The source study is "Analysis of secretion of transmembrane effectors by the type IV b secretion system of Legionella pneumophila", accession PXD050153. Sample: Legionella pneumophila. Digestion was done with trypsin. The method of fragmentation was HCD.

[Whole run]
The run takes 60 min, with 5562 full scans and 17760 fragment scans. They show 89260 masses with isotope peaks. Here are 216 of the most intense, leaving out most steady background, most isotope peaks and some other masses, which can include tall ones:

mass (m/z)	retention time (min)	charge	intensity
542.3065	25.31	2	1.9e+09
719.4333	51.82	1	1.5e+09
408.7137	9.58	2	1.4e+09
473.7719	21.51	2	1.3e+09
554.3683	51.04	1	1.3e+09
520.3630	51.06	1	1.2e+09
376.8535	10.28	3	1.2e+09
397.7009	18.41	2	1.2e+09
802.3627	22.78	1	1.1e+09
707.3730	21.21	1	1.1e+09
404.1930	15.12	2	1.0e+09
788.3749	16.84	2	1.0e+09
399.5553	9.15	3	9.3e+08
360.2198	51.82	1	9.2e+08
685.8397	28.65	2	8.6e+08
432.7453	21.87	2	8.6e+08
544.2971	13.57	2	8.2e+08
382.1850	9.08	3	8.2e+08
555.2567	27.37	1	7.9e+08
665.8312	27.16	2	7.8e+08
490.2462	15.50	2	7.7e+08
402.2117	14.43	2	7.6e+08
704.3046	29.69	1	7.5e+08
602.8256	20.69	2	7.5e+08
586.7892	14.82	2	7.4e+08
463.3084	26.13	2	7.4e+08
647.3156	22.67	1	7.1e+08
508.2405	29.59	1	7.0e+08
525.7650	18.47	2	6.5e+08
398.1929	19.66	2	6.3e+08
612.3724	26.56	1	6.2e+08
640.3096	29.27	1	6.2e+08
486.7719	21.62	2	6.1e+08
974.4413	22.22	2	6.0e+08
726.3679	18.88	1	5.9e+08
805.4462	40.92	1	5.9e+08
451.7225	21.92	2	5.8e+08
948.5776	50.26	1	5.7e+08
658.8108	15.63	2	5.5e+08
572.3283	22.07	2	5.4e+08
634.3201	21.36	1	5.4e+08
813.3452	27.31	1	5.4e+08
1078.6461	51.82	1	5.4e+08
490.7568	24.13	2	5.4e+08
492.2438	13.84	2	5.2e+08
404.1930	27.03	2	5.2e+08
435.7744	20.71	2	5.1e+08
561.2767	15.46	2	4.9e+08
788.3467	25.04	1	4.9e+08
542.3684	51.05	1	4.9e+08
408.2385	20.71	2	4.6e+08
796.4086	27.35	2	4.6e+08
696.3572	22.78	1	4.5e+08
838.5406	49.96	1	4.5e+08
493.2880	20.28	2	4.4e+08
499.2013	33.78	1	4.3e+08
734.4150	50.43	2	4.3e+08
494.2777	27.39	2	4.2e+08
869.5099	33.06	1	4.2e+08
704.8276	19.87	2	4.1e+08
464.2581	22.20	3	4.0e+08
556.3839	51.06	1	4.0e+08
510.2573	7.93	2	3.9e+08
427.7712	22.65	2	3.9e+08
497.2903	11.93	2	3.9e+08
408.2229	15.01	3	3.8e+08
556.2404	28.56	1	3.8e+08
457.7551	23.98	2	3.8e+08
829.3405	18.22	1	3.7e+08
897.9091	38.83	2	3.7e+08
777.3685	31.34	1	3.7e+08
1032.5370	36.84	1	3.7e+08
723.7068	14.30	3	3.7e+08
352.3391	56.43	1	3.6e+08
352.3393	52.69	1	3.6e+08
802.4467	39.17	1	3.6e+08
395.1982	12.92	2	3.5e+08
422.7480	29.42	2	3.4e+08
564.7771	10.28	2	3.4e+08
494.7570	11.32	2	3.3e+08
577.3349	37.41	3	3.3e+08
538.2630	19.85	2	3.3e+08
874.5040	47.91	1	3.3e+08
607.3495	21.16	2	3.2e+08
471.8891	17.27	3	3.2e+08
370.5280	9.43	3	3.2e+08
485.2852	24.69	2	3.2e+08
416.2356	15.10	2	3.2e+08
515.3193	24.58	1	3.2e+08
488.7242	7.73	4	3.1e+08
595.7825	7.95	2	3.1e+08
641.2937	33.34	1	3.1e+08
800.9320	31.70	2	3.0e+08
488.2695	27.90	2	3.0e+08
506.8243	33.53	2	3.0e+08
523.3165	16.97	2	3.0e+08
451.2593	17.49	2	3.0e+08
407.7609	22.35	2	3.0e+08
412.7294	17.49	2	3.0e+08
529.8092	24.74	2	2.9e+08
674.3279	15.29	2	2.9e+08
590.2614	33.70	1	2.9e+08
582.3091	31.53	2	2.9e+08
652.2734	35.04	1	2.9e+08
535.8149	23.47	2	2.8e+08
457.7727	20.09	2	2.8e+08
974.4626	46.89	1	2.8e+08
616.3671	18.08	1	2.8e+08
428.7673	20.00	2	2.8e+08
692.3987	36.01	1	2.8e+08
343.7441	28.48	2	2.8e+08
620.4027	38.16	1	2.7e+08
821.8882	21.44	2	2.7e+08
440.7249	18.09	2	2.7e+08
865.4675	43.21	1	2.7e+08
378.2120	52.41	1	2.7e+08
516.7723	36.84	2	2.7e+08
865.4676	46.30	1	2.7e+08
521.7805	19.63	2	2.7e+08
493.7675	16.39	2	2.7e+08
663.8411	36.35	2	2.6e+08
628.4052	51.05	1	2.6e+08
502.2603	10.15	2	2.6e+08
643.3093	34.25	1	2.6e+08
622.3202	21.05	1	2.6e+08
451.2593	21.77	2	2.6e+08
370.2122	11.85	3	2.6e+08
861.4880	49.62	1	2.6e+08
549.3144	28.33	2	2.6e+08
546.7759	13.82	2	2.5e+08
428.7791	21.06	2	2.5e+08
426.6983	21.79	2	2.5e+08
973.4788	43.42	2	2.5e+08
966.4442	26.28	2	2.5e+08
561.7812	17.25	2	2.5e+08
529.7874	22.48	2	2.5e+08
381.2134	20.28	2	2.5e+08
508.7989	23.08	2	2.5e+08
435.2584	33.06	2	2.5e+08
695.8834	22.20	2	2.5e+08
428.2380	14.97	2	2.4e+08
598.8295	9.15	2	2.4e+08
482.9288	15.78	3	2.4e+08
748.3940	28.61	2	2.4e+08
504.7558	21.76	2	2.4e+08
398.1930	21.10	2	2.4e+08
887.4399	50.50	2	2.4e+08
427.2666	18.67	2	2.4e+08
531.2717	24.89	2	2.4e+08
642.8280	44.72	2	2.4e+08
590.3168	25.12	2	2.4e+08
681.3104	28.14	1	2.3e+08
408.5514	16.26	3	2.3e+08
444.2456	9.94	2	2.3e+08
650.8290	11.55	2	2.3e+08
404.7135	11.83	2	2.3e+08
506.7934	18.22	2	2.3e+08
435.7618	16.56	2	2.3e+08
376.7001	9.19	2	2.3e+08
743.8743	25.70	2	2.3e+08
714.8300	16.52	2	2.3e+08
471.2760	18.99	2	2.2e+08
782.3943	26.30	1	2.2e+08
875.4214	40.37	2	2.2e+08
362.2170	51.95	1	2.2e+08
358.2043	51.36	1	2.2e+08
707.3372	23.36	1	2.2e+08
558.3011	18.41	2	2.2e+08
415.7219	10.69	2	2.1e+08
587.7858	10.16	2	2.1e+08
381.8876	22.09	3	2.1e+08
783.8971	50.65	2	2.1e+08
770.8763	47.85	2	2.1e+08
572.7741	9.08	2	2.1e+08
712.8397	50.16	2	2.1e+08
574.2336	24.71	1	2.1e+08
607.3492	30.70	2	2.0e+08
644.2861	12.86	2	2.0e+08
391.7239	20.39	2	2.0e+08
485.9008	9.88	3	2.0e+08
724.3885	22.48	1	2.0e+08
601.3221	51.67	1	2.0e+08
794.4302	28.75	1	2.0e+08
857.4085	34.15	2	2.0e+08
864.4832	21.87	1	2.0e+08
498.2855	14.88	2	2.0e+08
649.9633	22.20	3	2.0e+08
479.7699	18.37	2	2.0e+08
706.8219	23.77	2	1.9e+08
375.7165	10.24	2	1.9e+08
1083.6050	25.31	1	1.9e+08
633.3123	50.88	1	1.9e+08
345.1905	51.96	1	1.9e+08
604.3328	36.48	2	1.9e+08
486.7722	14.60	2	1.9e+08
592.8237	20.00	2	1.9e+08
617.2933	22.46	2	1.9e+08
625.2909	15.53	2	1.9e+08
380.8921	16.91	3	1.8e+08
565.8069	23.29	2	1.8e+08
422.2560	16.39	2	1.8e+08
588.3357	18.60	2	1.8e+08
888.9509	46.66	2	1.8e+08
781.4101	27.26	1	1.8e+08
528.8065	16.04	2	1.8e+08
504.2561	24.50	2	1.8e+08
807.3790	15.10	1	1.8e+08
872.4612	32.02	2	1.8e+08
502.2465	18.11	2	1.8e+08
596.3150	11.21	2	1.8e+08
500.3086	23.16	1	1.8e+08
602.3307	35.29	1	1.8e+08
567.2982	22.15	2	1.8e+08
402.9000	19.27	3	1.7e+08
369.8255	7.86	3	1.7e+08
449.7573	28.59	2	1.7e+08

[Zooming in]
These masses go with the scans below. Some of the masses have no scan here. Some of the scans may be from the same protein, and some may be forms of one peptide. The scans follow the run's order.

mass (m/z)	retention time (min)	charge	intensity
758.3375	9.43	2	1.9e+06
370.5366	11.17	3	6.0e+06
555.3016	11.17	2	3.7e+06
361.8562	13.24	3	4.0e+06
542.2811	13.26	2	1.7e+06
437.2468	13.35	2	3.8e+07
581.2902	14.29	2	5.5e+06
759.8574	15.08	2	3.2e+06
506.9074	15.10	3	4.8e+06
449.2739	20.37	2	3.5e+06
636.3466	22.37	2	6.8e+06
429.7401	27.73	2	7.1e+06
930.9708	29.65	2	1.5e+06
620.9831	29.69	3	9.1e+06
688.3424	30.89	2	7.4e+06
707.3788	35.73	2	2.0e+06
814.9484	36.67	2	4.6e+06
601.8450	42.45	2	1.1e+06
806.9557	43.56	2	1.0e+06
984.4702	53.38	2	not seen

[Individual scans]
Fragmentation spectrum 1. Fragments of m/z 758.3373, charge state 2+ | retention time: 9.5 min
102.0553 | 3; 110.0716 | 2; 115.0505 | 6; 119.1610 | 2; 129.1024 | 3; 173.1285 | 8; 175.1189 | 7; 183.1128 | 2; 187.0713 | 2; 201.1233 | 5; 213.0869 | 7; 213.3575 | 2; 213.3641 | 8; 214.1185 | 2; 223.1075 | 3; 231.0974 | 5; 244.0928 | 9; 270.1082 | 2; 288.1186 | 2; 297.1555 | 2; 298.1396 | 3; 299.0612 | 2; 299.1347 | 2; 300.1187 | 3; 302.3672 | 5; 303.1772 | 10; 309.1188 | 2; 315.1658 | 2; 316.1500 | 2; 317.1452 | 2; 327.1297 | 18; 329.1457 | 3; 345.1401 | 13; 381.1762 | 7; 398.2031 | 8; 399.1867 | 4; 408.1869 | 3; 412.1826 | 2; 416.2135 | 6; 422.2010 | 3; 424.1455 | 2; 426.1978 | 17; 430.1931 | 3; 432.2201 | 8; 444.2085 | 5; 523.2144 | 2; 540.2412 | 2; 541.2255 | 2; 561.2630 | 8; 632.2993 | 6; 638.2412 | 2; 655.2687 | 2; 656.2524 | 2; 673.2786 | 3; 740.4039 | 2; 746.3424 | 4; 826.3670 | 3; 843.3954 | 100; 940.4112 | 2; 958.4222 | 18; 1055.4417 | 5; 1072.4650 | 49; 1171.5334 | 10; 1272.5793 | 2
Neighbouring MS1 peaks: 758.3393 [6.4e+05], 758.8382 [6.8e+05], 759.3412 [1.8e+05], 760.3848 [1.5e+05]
Ion assignments:
y7 843.3954
y9 1072.4650
y8 958.4222
b4-H2O 327.1297
b5-H2O 426.1978
b4 345.1401
y2 303.1772
y10 1171.5334
b3 244.0928
y4 561.2630
y3 432.2201
internal-TV-CO 173.1285
internal-DP 213.0869
y1 175.1189
b2 115.0505
y5 632.2993
a5 416.2135
internal-ET 231.0974
internal-TV 201.1233
b5 444.2085
y9-NH3 1055.4417
y6 746.3424
y7-NH3 826.3670
immonium E 102.0553
internal-TVND 430.1931
b7 673.2786
internal-VND 329.1457
y7^2+ 422.2010
internal-GE 187.0713
internal-TVN-H2O 297.1555
b7-H2O 655.2687
b6-H2O 540.2412
y11 1272.5793
internal-TV-H2O 183.1128
internal-GET-H2O 270.1082
y8-H2O 940.4112
b7-NH3 656.2524
internal-PNAE 412.1826
internal-GET 288.1186
a4 317.1452
internal-TVN 315.1658
internal-VN 214.1185
b6-NH3 541.2255
Peptide matches:
  GGETVNDPNAEEQR (0.99)

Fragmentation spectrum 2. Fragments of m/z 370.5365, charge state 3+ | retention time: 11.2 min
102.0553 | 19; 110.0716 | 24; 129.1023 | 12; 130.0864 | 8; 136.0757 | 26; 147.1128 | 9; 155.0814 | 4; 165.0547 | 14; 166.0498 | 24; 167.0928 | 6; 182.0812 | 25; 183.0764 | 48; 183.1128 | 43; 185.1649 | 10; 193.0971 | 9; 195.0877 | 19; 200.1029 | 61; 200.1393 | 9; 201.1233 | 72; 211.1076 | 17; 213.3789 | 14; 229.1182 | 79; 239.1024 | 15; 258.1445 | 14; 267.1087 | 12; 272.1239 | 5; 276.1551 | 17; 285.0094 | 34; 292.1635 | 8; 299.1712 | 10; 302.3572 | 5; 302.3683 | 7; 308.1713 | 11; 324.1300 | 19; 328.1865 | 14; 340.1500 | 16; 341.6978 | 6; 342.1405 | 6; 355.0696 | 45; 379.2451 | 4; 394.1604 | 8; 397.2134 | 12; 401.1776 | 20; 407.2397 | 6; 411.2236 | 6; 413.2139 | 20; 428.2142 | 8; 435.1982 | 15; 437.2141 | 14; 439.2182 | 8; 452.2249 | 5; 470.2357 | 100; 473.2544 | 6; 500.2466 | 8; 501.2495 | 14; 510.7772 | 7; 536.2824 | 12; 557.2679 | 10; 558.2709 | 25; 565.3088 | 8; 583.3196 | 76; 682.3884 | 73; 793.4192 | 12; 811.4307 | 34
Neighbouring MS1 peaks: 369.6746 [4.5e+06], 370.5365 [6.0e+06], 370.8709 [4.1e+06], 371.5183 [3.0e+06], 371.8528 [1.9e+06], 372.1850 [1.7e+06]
Ion assignments:
y4 470.2357
internal-VE 229.1182
y5 583.3196
y6 682.3884
internal-VE-CO 201.1233
b2 200.1029
b2-NH3 183.0764
y7 811.4307
immonium H 110.0716
y3 413.2139
internal-GHE 324.1300
internal-GH 195.0877
immonium E 102.0553
y2 276.1551
internal-VE-H2O 211.1076
y2-H2O 258.1445
internal-VEV 328.1865
internal-IGHE 437.2141
y7-H2O 793.4192
y1-H2O 129.1023
internal-HE 267.1087
y7-H2O^2+ 397.2134
internal-IGH 308.1713
b3 299.1712
y1 147.1128
y1-NH3 130.0864
b4 428.2142
y5^2+ 292.1635
y5-H2O 565.3088
y9-H2O^2+ 510.7772
internal-VIGH 407.2397
internal-GH-CO 167.0928
y6^2+ 341.6978
y4-H2O 452.2249
Peptide matches:
  AQVEVIGHEK (0.50)
  AQVEVLGHEK (0.50)
I/L variants: identical fragment masses.

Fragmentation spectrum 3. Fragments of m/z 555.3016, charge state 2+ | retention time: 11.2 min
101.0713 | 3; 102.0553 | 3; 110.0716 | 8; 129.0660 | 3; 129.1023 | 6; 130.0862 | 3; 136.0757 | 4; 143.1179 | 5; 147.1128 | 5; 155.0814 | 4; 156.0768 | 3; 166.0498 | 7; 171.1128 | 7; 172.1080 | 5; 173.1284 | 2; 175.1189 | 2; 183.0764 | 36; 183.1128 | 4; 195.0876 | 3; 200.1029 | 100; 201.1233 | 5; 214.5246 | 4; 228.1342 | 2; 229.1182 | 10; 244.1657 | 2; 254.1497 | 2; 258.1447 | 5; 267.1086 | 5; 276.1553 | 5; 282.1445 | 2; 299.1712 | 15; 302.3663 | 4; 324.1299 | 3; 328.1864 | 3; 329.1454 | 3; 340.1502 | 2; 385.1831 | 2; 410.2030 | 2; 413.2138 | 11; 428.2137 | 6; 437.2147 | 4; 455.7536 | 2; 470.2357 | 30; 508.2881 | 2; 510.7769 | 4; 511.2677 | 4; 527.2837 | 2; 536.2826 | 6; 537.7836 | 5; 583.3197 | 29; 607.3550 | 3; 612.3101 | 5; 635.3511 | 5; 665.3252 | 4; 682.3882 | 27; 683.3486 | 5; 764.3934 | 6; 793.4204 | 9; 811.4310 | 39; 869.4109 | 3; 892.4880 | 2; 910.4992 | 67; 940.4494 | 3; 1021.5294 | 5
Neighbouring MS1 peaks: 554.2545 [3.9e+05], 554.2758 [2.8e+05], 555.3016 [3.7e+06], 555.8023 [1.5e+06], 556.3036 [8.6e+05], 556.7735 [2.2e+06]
Ion assignments:
b2 200.1029
y8 910.4992
y7 811.4310
b2-NH3 183.0764
y4 470.2357
y5 583.3197
y6 682.3882
b3 299.1712
y3 413.2138
internal-VE 229.1182
y7-H2O 793.4204
immonium H 110.0716
internal-IG 171.1128
b4 428.2137
y1-H2O 129.1023
internal-IG-CO 143.1179
y1 147.1128
a2 172.1080
internal-HE 267.1086
y9-NH3 1021.5294
internal-VE-CO 201.1233
y2-H2O 258.1447
y2 276.1553
y9-H2O^2+ 510.7769
internal-IGHE 437.2147
y9-NH3^2+ 511.2677
internal-GHE 324.1299
internal-VEV 328.1864
immonium Q 101.0713
immonium E 102.0553
internal-GH 195.0876
y1-NH3 130.0862
y8-H2O 892.4880
b5 527.2837
b4-H2O 410.2030
y8^2+ 455.7536
internal-QV 228.1342
b3-NH3 282.1445
Peptide matches:
  AQVEVIGHEK (0.50)
  AQVEVLGHEK (0.50)
I/L variants: identical fragment masses.

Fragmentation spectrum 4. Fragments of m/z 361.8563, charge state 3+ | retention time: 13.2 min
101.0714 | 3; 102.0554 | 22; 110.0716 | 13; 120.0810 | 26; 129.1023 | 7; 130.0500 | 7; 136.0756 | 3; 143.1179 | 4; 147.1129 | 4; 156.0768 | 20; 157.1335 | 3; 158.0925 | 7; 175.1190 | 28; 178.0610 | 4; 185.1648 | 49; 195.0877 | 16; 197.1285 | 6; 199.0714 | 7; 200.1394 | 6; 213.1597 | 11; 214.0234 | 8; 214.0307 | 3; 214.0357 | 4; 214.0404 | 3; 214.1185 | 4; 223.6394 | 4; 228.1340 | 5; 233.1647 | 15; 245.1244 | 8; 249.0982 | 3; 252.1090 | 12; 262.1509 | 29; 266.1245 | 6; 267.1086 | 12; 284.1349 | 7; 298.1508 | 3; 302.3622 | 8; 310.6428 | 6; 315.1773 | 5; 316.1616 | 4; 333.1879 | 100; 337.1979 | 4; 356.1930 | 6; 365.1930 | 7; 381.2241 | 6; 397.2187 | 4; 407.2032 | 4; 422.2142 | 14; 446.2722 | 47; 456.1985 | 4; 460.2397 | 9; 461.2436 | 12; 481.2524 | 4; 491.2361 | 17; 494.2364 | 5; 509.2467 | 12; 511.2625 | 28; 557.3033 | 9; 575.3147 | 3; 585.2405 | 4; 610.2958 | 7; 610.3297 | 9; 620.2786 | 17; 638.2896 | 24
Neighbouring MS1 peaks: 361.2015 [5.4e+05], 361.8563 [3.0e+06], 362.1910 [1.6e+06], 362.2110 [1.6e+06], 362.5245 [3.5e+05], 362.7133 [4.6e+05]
Ion assignments:
y3 333.1879
y4 446.2722
y2 262.1509
y1 175.1190
b7 638.2896
immonium E 102.0554
b7-H2O 620.2786
b6-H2O 491.2361
b2 195.0877
b5 422.2142
immonium H 110.0716
b3 252.1090
b6 509.2467
y5-H2O 557.3033
y2-NH3 245.1244
y1-NH3 158.0925
a7 610.2958
b4 365.1930
b7-H2O^2+ 310.6428
y3-H2O 315.1773
internal-GLG 228.1340
a4 337.1979
a6 481.2524
y3-NH3 316.1616
y4^2+ 223.6394
y5 575.3147
Peptide matches:
  GHGLGSELASR (0.99)

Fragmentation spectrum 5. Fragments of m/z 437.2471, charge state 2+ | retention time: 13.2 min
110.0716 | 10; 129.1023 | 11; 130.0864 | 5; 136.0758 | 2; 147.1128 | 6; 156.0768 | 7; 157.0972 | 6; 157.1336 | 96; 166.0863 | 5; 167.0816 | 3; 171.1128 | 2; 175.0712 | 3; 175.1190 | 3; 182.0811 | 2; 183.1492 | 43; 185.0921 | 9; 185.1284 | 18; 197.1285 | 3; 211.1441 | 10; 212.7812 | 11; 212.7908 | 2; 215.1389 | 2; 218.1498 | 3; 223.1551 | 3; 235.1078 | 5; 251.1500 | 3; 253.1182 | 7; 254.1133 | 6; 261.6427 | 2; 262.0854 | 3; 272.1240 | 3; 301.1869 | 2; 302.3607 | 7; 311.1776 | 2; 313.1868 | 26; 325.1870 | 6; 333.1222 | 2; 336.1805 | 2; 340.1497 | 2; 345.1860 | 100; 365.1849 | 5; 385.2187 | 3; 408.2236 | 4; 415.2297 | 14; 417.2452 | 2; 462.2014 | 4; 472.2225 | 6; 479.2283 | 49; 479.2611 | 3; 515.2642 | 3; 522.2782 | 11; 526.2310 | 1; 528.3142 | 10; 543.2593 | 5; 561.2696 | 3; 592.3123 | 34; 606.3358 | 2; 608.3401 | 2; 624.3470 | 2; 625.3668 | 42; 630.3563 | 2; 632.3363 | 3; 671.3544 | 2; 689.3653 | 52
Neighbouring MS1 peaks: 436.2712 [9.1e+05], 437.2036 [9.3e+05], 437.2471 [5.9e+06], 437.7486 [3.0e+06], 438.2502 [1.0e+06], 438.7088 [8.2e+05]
Ion assignments: nothing assigned
Peptide matches: no reliable match

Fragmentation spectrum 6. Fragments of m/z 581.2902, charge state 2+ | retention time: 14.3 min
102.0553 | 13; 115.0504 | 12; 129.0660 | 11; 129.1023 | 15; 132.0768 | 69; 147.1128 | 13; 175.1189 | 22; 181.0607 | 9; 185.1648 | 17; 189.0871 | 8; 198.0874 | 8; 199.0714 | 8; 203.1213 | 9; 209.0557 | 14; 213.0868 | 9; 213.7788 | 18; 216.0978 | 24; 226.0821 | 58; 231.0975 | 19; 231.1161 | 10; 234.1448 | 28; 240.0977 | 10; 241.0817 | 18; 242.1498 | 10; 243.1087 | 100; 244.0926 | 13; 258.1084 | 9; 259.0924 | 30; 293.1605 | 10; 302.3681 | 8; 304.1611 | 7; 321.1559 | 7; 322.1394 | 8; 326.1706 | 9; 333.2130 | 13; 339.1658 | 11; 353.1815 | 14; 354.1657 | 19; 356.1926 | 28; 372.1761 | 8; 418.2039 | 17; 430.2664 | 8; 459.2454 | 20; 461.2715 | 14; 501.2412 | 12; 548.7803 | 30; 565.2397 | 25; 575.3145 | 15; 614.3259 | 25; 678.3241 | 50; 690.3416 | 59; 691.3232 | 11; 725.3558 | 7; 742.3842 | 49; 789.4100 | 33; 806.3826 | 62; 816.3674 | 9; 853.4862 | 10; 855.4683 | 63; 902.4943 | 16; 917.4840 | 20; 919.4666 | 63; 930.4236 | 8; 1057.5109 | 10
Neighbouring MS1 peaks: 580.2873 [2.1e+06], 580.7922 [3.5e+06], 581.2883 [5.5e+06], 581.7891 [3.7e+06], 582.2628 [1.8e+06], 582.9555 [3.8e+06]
Ion assignments:
b2 243.1087
y7 919.4666
y7-CH4SO 855.4683
y6 806.3826
b2-NH3 226.0821
y5 678.3241
y6-CH4SO 742.3842
b3 356.1926
y4 565.2397
y5-CH4SO 614.3259
y1 175.1189
y3 418.2039
immonium E 102.0553
y4-CH4SO 501.2412
b3-NH3 339.1658
y2 304.1611
Peptide matches:
  NQLQLM(+15.99)NER (0.99)

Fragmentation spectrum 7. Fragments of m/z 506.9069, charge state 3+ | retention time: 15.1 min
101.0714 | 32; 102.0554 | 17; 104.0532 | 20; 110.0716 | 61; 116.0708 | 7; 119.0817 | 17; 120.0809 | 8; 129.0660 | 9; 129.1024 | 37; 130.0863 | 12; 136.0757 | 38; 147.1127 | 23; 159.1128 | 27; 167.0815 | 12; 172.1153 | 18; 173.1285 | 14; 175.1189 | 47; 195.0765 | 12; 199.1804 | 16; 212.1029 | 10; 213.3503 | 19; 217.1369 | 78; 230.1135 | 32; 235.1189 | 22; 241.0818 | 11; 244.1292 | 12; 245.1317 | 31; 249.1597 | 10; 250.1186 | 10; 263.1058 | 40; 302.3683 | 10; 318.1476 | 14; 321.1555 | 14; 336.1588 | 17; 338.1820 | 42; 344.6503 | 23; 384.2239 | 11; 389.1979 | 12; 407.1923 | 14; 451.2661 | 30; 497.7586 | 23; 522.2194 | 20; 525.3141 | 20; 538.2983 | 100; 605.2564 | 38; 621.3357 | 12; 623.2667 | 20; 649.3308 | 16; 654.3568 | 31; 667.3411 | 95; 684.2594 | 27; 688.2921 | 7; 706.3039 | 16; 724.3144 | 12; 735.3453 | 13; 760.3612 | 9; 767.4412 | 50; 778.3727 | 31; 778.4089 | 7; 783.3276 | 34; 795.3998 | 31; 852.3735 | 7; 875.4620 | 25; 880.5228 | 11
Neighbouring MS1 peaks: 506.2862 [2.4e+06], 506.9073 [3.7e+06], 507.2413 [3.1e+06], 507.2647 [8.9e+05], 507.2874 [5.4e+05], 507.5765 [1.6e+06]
Ion assignments:
y4 538.2983
y5 667.3411
y1 175.1189
y2 338.1820
b5-H2O 605.2564
immonium Y 136.0757
immonium Q 101.0714
y6 795.3998
y6-NH3 778.3727
y3 451.2661
b4 522.2194
b5 623.2667
immonium E 102.0554
y5-H2O 649.3308
b6-H2O 706.3039
y2-NH3 321.1555
b3 407.1923
y6-H2O^2+ 389.1979
b6 724.3144
b2 244.1292
b7 852.3735
Peptide matches:
  KDYDTTQESLYR (0.99)

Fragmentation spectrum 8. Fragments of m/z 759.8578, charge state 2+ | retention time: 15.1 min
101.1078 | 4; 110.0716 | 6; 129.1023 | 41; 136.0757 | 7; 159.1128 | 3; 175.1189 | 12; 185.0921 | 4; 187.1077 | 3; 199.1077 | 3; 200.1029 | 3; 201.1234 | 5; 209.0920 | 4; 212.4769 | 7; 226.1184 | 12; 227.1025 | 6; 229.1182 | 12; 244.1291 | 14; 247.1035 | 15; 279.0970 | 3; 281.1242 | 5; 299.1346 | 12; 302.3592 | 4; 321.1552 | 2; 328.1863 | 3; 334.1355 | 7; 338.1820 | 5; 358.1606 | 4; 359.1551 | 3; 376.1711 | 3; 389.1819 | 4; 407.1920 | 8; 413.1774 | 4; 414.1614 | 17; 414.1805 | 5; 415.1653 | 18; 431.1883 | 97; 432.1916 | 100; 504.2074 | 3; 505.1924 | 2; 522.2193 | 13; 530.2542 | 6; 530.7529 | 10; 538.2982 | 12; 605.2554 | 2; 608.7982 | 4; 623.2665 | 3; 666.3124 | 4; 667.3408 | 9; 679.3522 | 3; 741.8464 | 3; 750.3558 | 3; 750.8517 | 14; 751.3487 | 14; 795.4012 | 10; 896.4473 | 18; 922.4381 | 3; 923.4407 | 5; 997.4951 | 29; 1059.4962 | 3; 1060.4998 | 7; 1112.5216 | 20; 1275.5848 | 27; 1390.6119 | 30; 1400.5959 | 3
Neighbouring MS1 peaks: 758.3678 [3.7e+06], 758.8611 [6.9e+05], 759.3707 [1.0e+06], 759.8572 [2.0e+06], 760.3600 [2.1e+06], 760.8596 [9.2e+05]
The same neutral mass as scan 7, in a different charge state and at about the same time. Recurring here: that scan's b3, b4, b5, y1, y2, y4, y5 and y6.
Ion assignments:
y11 1390.6119
y8 997.4951
y10 1275.5848
y9 1112.5216
y7 896.4473
prec-NH3^2+ 751.3487
b2 244.1291
prec-H2O^2+ 750.8517
b4 522.2193
y1 175.1189
b2-H2O 226.1184
y4 538.2982
y6 795.4012
y5 667.3408
b3 407.1920
immonium Y 136.0757
b2-NH3 227.1025
y2 338.1820
b3-H2O 389.1819
a1 101.1078
internal-TQE 359.1551
b4-H2O 504.2074
b5 623.2665
y2-NH3 321.1552
b5-H2O 605.2554
b4-NH3 505.1924
Peptide matches:
  KDYDTTQESLYR (0.99)

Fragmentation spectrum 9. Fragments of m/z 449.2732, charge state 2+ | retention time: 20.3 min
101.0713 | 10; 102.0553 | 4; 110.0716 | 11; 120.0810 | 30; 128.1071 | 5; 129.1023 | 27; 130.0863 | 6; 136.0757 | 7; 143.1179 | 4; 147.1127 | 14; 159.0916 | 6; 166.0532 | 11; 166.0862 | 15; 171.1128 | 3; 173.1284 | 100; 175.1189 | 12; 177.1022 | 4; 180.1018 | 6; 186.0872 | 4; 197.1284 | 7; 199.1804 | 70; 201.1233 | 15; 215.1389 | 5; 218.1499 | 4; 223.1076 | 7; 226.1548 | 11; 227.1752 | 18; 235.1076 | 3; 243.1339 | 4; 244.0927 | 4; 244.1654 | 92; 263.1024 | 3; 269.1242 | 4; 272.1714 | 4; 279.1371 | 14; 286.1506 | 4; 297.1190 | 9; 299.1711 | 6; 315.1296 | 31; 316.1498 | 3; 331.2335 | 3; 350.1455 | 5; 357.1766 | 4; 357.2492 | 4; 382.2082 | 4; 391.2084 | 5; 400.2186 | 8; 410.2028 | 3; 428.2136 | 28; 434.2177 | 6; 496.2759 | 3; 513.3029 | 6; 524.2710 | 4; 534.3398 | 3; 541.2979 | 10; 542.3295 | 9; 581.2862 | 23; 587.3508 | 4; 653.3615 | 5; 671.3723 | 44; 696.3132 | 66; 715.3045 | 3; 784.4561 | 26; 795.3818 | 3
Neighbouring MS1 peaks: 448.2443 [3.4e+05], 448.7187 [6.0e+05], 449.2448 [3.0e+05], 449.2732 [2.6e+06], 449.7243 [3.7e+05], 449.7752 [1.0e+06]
Ion assignments:
y2 244.1654
a2 199.1804
y6 671.3723
internal-ENA 315.1296
internal-LENA 428.2136
y1-H2O 129.1023
y7 784.4561
b2 227.1752
y1 147.1127
y2-H2O 226.1548
b5 541.2979
y5 542.3295
internal-ENA-H2O 297.1190
a5 513.3029
y1-NH3 130.0863
internal-NAI 299.1711
y6-H2O 653.3615
y3 357.2492
b5-NH3 524.2710
immonium E 102.0553
internal-LEN 357.1766
Peptide matches:
  ILENAIPK (0.99)

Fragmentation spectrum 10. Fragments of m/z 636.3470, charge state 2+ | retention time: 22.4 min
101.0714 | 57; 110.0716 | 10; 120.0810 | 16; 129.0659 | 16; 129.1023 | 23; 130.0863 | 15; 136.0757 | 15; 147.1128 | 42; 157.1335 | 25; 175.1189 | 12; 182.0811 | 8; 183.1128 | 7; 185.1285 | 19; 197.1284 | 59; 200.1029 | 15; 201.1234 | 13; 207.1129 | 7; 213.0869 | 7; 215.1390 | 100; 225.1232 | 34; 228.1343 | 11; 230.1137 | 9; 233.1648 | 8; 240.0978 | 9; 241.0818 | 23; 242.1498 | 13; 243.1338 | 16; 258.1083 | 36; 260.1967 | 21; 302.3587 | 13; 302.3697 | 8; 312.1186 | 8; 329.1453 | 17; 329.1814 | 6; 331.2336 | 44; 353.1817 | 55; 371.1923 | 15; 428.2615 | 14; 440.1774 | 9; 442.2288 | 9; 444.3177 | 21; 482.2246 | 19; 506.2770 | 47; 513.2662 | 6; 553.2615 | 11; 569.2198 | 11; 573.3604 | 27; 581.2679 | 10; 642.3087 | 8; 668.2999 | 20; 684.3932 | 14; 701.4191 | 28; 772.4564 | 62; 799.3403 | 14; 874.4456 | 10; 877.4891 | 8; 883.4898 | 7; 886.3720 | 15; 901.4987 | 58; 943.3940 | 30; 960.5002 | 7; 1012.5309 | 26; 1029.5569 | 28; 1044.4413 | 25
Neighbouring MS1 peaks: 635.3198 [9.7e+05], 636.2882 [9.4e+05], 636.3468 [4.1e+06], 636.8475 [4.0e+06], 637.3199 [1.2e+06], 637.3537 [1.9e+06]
Ion assignments:
a2 215.1390
y7 772.4564
y8 901.4987
immonium Q 101.0714
b3-H2O 353.1817
y9-H2O^2+ 506.2770
y3 331.2336
y1 147.1128
internal-QE 258.1083
b2-H2O 225.1232
y9 1029.5569
y6 701.4191
y5 573.3604
y9-NH3 1012.5309
internal-IA-CO 157.1335
y1-H2O 129.1023
y4 444.3177
y2 260.1967
b4-H2O 482.2246
internal-IA 185.1285
internal-QEA 329.1453
b2 243.1338
y1-NH3 130.0863
b3 371.1923
internal-AQ 200.1029
y6-NH3 684.3932
internal-IQ 242.1498
b5-H2O 553.2615
internal-QE-H2O 240.0978
internal-IQEA 442.2288
internal-QE-CO 230.1137
y8-H2O 883.4898
Peptide matches:
  EIQEAQEIALK (0.99)

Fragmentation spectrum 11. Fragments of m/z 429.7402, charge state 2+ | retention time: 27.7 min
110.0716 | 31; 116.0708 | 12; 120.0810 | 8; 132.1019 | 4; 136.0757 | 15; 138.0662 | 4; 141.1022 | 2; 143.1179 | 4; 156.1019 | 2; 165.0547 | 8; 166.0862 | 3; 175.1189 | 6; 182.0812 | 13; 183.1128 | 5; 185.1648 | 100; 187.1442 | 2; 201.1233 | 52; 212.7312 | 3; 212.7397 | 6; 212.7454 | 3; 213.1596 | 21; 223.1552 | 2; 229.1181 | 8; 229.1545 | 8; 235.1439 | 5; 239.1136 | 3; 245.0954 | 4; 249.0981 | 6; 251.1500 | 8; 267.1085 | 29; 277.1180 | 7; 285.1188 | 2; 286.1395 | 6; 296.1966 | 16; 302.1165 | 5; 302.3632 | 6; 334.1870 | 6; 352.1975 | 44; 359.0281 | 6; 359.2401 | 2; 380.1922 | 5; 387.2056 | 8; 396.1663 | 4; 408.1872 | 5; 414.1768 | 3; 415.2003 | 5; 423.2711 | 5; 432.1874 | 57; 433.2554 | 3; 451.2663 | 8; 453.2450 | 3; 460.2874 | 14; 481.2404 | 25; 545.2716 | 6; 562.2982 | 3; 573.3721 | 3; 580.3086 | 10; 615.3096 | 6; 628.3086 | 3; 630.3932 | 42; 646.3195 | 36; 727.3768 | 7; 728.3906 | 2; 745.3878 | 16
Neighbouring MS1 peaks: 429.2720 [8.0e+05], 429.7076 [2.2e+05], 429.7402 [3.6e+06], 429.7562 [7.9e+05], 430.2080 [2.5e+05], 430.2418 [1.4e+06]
Ion assignments:
a2 185.1648
y3 432.1874
internal-VT 201.1233
internal-TLH 352.1975
y5 646.3195
immonium H 110.0716
internal-HE 267.1085
internal-TLHE 481.2404
b2 213.1596
y6 745.3878
b3-H2O 296.1966
internal-LH 251.1500
immonium F 120.0810
internal-VTLH 451.2663
y2-H2O 277.1180
y6-H2O 727.3768
internal-TLH-H2O 334.1870
y4 545.2716
internal-HE-H2O 249.0981
internal-VT-H2O 183.1128
internal-LHE 380.1922
y5-H2O 628.3086
internal-HE-CO 239.1136
y3-H2O 414.1768
y1 166.0862
internal-LH-CO 223.1552
Peptide matches:
  IVTLHEF (0.99)

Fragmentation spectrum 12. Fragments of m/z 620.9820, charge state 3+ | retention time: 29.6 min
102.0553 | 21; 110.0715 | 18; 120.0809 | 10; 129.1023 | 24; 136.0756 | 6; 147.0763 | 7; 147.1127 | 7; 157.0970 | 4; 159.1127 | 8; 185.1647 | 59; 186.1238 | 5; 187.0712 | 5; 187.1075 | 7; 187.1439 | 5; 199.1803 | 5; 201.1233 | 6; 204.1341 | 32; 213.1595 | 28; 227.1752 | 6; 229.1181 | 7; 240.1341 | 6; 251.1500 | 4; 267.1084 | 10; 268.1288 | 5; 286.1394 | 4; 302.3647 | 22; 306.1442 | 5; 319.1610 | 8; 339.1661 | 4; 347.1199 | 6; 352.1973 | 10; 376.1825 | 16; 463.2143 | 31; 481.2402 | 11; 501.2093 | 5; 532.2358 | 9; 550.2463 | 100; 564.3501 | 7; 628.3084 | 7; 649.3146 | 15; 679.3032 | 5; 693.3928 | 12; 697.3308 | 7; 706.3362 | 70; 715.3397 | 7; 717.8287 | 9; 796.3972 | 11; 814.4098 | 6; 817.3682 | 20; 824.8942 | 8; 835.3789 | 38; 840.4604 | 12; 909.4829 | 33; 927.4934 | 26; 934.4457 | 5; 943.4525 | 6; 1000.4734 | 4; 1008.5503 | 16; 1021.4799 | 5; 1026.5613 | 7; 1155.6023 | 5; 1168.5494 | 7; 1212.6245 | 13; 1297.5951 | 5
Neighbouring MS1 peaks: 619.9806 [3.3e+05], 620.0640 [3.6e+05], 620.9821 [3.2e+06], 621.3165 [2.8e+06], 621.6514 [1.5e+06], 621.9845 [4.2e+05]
Ion assignments:
y6 550.2463
y8 706.3362
a2 185.1647
y9 835.3789
b8-H2O 909.4829
y2 204.1341
y5 463.2143
b2 213.1595
b8 927.4934
y1-H2O 129.1023
immonium E 102.0553
y9-H2O 817.3682
immonium H 110.0715
y4 376.1825
b9-H2O 1008.5503
y7 649.3146
b11 1212.6245
b6 693.3928
b7 840.4604
internal-TLHE 481.2402
immonium F 120.0809
internal-TLH 352.1973
internal-HE 267.1084
y6-H2O 532.2358
y14^2+ 717.8287
y3 319.1610
y16^2+ 824.8942
y12 1168.5494
b5 564.3501
y2-NH3 187.1075
b9 1026.5613
internal-VE 229.1181
y1 147.1127
internal-SSGD 347.1199
internal-VT 201.1233
y2-H2O 186.1238
y11 1021.4799
y10 934.4457
y13 1297.5951
internal-EG 187.0712
b10 1155.6023
internal-HEFS 501.2093
internal-VEG-H2O 268.1288
internal-GV 157.0970
internal-VEG 286.1394
internal-LH 251.1500
Peptide matches:
  IVTLHEFSVEGVSSGDGK (0.99)

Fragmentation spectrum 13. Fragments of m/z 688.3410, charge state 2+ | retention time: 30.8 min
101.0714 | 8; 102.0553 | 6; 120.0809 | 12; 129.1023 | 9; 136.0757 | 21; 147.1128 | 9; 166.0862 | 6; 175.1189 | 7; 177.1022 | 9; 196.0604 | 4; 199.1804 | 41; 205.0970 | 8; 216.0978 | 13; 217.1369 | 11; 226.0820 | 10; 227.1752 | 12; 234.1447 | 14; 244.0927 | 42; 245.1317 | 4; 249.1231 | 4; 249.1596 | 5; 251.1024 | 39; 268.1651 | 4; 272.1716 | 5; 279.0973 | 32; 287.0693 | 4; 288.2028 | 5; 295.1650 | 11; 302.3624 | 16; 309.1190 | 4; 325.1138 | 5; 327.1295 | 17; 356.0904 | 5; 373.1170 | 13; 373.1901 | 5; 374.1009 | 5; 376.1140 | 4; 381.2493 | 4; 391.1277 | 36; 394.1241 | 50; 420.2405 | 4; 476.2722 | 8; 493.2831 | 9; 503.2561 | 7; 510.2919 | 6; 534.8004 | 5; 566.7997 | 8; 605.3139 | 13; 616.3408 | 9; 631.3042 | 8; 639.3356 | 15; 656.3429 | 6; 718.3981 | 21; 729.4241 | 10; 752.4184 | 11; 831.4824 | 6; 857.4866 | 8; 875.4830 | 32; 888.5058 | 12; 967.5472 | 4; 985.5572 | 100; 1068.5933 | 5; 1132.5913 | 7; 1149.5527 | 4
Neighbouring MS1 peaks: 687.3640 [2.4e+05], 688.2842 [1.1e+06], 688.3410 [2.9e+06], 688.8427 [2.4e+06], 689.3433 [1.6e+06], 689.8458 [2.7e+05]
Ion assignments:
y9 985.5572
b2 244.0927
b3 391.1277
y6 718.3981
b3-CH4SO 327.1295
internal-PGLLEE 639.3356
y2 234.1447
y5 605.3139
b3-H2O 373.1170
a2 216.0978
y8 888.5058
b2-H2O 226.0820
y1 147.1128
y9^2+ 493.2831
y1-H2O 129.1023
y10^2+ 566.7997
y4 476.2722
y10 1132.5913
prec-CH4SO^2+ 656.3429
internal-PGLLE 510.2919
y7 831.4824
immonium E 102.0553
y10-CH4SO 1068.5933
b3-NH3 374.1009
y10-CH4SO^2+ 534.8004
y9-H2O 967.5472
internal-PGL 268.1651
internal-PGLL 381.2493
Peptide matches:
  NEM(+15.99)PGLLEEISK (0.99)

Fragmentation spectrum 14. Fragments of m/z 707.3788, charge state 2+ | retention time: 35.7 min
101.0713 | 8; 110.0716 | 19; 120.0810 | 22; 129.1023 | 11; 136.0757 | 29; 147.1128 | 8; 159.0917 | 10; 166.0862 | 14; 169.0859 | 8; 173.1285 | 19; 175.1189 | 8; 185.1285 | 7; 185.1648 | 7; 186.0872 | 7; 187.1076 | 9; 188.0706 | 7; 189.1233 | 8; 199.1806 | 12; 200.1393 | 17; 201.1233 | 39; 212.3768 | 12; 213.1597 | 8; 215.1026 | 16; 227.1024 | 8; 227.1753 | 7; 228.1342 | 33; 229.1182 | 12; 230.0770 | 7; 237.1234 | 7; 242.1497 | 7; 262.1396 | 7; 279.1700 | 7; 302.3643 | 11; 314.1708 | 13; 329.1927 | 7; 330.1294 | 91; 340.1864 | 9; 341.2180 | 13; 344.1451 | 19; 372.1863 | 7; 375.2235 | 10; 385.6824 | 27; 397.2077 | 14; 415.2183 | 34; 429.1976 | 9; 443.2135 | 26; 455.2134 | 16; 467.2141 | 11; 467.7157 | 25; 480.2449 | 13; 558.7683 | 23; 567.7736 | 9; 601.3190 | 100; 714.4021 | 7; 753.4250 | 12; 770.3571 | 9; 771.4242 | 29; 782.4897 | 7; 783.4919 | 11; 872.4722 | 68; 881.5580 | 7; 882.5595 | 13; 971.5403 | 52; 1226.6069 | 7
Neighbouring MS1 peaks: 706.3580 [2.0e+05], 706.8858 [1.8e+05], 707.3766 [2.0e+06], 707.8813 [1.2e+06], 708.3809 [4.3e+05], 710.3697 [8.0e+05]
Ion assignments:
y5 601.3190
b3 330.1294
y8 872.4722
y9 971.5403
a4 415.2183
y7 771.4242
b4 443.2135
internal-DDI 344.1451
internal-PELD 455.2134
b2 215.1026
internal-GIPE 397.2077
y1-H2O 129.1023
y3 375.2235
internal-IPE 340.1864
a2 187.1076
y1 147.1128
y6 714.4021
y2 262.1396
Peptide matches:
  VDDIVTGIPELDK (0.99)

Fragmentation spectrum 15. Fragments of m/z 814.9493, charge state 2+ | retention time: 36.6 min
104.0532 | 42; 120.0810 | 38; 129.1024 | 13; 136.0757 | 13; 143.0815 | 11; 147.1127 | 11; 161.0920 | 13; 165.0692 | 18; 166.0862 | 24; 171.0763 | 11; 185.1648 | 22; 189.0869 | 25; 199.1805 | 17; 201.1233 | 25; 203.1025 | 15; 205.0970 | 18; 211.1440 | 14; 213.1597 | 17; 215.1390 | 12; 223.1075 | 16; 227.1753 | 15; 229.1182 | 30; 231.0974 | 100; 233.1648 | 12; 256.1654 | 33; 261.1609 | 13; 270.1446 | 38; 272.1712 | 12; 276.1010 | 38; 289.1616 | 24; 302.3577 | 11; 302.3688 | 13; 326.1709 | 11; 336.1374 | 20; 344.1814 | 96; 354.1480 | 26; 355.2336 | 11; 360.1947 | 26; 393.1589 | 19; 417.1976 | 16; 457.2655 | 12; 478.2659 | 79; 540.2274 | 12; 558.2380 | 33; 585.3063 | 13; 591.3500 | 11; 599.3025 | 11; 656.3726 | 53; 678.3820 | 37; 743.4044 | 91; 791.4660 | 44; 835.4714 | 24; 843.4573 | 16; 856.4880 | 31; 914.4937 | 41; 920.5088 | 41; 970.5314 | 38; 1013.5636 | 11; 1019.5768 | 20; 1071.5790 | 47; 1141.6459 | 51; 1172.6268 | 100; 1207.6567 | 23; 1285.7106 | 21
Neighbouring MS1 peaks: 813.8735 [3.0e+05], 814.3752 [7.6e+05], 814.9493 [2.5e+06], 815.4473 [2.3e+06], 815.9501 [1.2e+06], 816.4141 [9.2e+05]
Ion assignments:
y10 1141.6459
immonium M 104.0532
b3 360.1947
a2 185.1648
b2 213.1597
y1-H2O 129.1024
b5 585.3063
y1 147.1127
Peptide matches:
  IVM(+15.99)QPLETVDLLNK (0.70)

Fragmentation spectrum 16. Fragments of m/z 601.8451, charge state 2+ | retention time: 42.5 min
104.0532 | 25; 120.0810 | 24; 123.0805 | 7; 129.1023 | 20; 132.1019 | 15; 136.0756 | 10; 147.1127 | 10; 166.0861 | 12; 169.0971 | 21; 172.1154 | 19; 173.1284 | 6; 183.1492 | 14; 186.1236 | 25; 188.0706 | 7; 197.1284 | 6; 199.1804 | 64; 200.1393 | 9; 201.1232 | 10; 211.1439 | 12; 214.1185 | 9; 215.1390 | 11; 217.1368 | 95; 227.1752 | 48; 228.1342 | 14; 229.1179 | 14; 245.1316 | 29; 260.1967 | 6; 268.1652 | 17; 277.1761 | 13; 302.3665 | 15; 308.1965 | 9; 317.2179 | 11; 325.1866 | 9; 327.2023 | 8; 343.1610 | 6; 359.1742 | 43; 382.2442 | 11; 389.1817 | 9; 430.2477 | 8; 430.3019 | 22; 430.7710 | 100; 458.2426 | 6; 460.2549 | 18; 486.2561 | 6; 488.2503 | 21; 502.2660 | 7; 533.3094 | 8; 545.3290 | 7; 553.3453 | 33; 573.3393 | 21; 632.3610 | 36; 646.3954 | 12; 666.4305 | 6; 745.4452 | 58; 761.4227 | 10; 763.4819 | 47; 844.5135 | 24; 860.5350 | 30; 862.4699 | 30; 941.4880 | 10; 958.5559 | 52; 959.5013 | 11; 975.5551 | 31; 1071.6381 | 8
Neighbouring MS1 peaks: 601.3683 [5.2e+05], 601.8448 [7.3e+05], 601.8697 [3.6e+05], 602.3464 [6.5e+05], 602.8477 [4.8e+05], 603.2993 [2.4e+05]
Ion assignments:
a2 217.1368
y7 745.4452
y9 958.5559
b3 359.1742
y6 632.3610
b2 245.1316
immonium M 104.0532
y8 844.5135
y4 430.3019
y1-H2O 129.1023
y3 317.2179
y1 147.1127
internal-LNV 327.2023
y10 1071.6381
a4 430.2477
y5 545.3290
b4 458.2426
y2 260.1967
Peptide matches:
  MLNVISDLGIK (0.99)

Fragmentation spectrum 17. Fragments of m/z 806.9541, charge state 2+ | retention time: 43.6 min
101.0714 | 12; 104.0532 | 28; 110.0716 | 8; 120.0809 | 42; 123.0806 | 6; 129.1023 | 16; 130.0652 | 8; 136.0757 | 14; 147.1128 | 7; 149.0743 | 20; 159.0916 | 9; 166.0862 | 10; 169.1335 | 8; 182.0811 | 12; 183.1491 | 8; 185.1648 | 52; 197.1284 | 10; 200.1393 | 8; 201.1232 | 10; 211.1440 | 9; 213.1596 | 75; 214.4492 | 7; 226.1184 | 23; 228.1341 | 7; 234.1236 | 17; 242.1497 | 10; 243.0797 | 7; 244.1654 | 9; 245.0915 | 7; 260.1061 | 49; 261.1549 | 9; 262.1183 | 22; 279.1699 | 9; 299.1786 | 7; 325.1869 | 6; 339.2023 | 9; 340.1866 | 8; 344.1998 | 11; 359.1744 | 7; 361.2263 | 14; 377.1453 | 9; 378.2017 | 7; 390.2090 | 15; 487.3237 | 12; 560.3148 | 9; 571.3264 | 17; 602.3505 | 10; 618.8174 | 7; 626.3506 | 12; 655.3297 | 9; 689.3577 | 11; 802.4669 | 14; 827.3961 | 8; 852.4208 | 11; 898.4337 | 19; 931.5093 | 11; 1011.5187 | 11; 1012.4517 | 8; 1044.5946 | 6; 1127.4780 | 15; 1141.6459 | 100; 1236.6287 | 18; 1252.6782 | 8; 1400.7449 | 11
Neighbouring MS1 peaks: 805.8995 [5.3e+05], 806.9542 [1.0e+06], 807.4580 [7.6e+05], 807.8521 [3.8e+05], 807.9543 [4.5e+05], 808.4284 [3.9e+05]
Ion assignments:
y10 1141.6459
b2 213.1596
a2 185.1648
immonium M 104.0532
y10^2+ 571.3264
y1-H2O 129.1023
y7 802.4669
immonium Q 101.0714
y11-H2O^2+ 626.3506
y4 487.3237
y8 931.5093
y12 1400.7449
b3 344.1998
y5 602.3505
y2 261.1549
internal-QPL 339.2023
internal-PLETVD 655.3297
y11-NH3 1252.6782
internal-PLE 340.1866
internal-VMQ 359.1744
y1 147.1128
y9 1044.5946
Peptide matches:
  IVMQPLETVDLLNK (0.99)

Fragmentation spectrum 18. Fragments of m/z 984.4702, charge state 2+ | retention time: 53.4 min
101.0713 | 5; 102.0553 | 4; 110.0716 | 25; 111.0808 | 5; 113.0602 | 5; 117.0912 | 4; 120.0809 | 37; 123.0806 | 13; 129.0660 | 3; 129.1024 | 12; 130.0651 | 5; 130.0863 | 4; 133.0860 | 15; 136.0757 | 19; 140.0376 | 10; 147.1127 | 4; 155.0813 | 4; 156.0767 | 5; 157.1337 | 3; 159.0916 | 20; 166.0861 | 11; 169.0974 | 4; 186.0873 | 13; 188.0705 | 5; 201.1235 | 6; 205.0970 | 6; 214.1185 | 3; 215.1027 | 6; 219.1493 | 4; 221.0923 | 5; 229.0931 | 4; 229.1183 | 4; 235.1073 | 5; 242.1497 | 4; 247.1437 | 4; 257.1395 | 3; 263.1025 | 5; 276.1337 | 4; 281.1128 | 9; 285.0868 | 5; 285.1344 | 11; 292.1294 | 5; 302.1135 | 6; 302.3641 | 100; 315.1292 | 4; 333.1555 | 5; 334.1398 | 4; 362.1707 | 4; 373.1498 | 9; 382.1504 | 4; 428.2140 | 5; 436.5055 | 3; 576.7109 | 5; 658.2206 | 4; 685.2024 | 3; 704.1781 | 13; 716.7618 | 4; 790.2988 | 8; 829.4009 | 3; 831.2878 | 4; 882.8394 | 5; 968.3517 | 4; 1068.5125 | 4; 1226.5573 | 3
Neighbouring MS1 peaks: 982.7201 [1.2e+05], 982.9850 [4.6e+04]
Ion assignments: nothing assigned
Peptide matches: none found

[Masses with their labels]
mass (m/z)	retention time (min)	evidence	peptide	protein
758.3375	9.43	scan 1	GGETVNDPNAEEQR	clpB
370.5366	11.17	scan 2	AQVEVIGHEK (I or L uncertain)	Lysophospholipid acyltransferase family protein (A0AAN5Q0D3)
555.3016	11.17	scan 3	AQVEVIGHEK (I or L uncertain)	Lysophospholipid acyltransferase family protein (A0AAN5Q0D3)
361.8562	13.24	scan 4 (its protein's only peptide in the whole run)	GHGLGSELASR	GNAT family N-acetyltransferase (A0AAN5KSY5) (rests on one peptide)
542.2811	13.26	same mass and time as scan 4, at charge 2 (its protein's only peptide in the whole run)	GHGLGSELASR	GNAT family N-acetyltransferase (A0AAN5KSY5) (rests on one peptide)
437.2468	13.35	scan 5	unknown	-
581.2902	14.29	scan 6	NQLQLM(+15.99)NER	pilO
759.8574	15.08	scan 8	KDYDTTQESLYR	Lysophospholipid acyltransferase family protein (A0AAN5Q0D3)
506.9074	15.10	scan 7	KDYDTTQESLYR	Lysophospholipid acyltransferase family protein (A0AAN5Q0D3)
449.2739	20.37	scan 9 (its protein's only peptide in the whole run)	ILENAIPK	Saccharopine dehydrogenase family protein (A0A2S6F8L1) (rests on one peptide)
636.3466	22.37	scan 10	EIQEAQEIALK	pilO
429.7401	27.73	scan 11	IVTLHEF	pilO
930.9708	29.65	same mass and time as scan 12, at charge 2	IVTLHEFSVEGVSSGDGK	pilO
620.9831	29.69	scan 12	IVTLHEFSVEGVSSGDGK	pilO
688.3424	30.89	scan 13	NEM(+15.99)PGLLEEISK	pilO
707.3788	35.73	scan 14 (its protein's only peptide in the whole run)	VDDIVTGIPELDK	YceI family protein (A0AAN5PFY2) (rests on one peptide)
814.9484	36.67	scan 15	IVM(+15.99)QPLETVDLLNK (uncertain)	rpsI, if the peptide is right
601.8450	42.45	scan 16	MLNVISDLGIK	Sensory box protein (A0A378K782)
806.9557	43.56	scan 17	IVMQPLETVDLLNK	rpsI
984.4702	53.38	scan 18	unknown	-

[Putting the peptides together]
- Scans 2, 3, 7 and 8: 2 peptides of Lysophospholipid acyltransferase family protein (JBK99_08470, A0AAN5Q0D3). These scans cover residues 79-88 and 240-251 of its 281 residues.
- Scans 6, 10, 11, 12 and 13: 5 peptides of Type 4a pilus biogenesis protein PilO (pilO, A0AAN5PI69). These scans cover residues 62-72, 90-98, 110-121 and 173-190 of its 211 residues.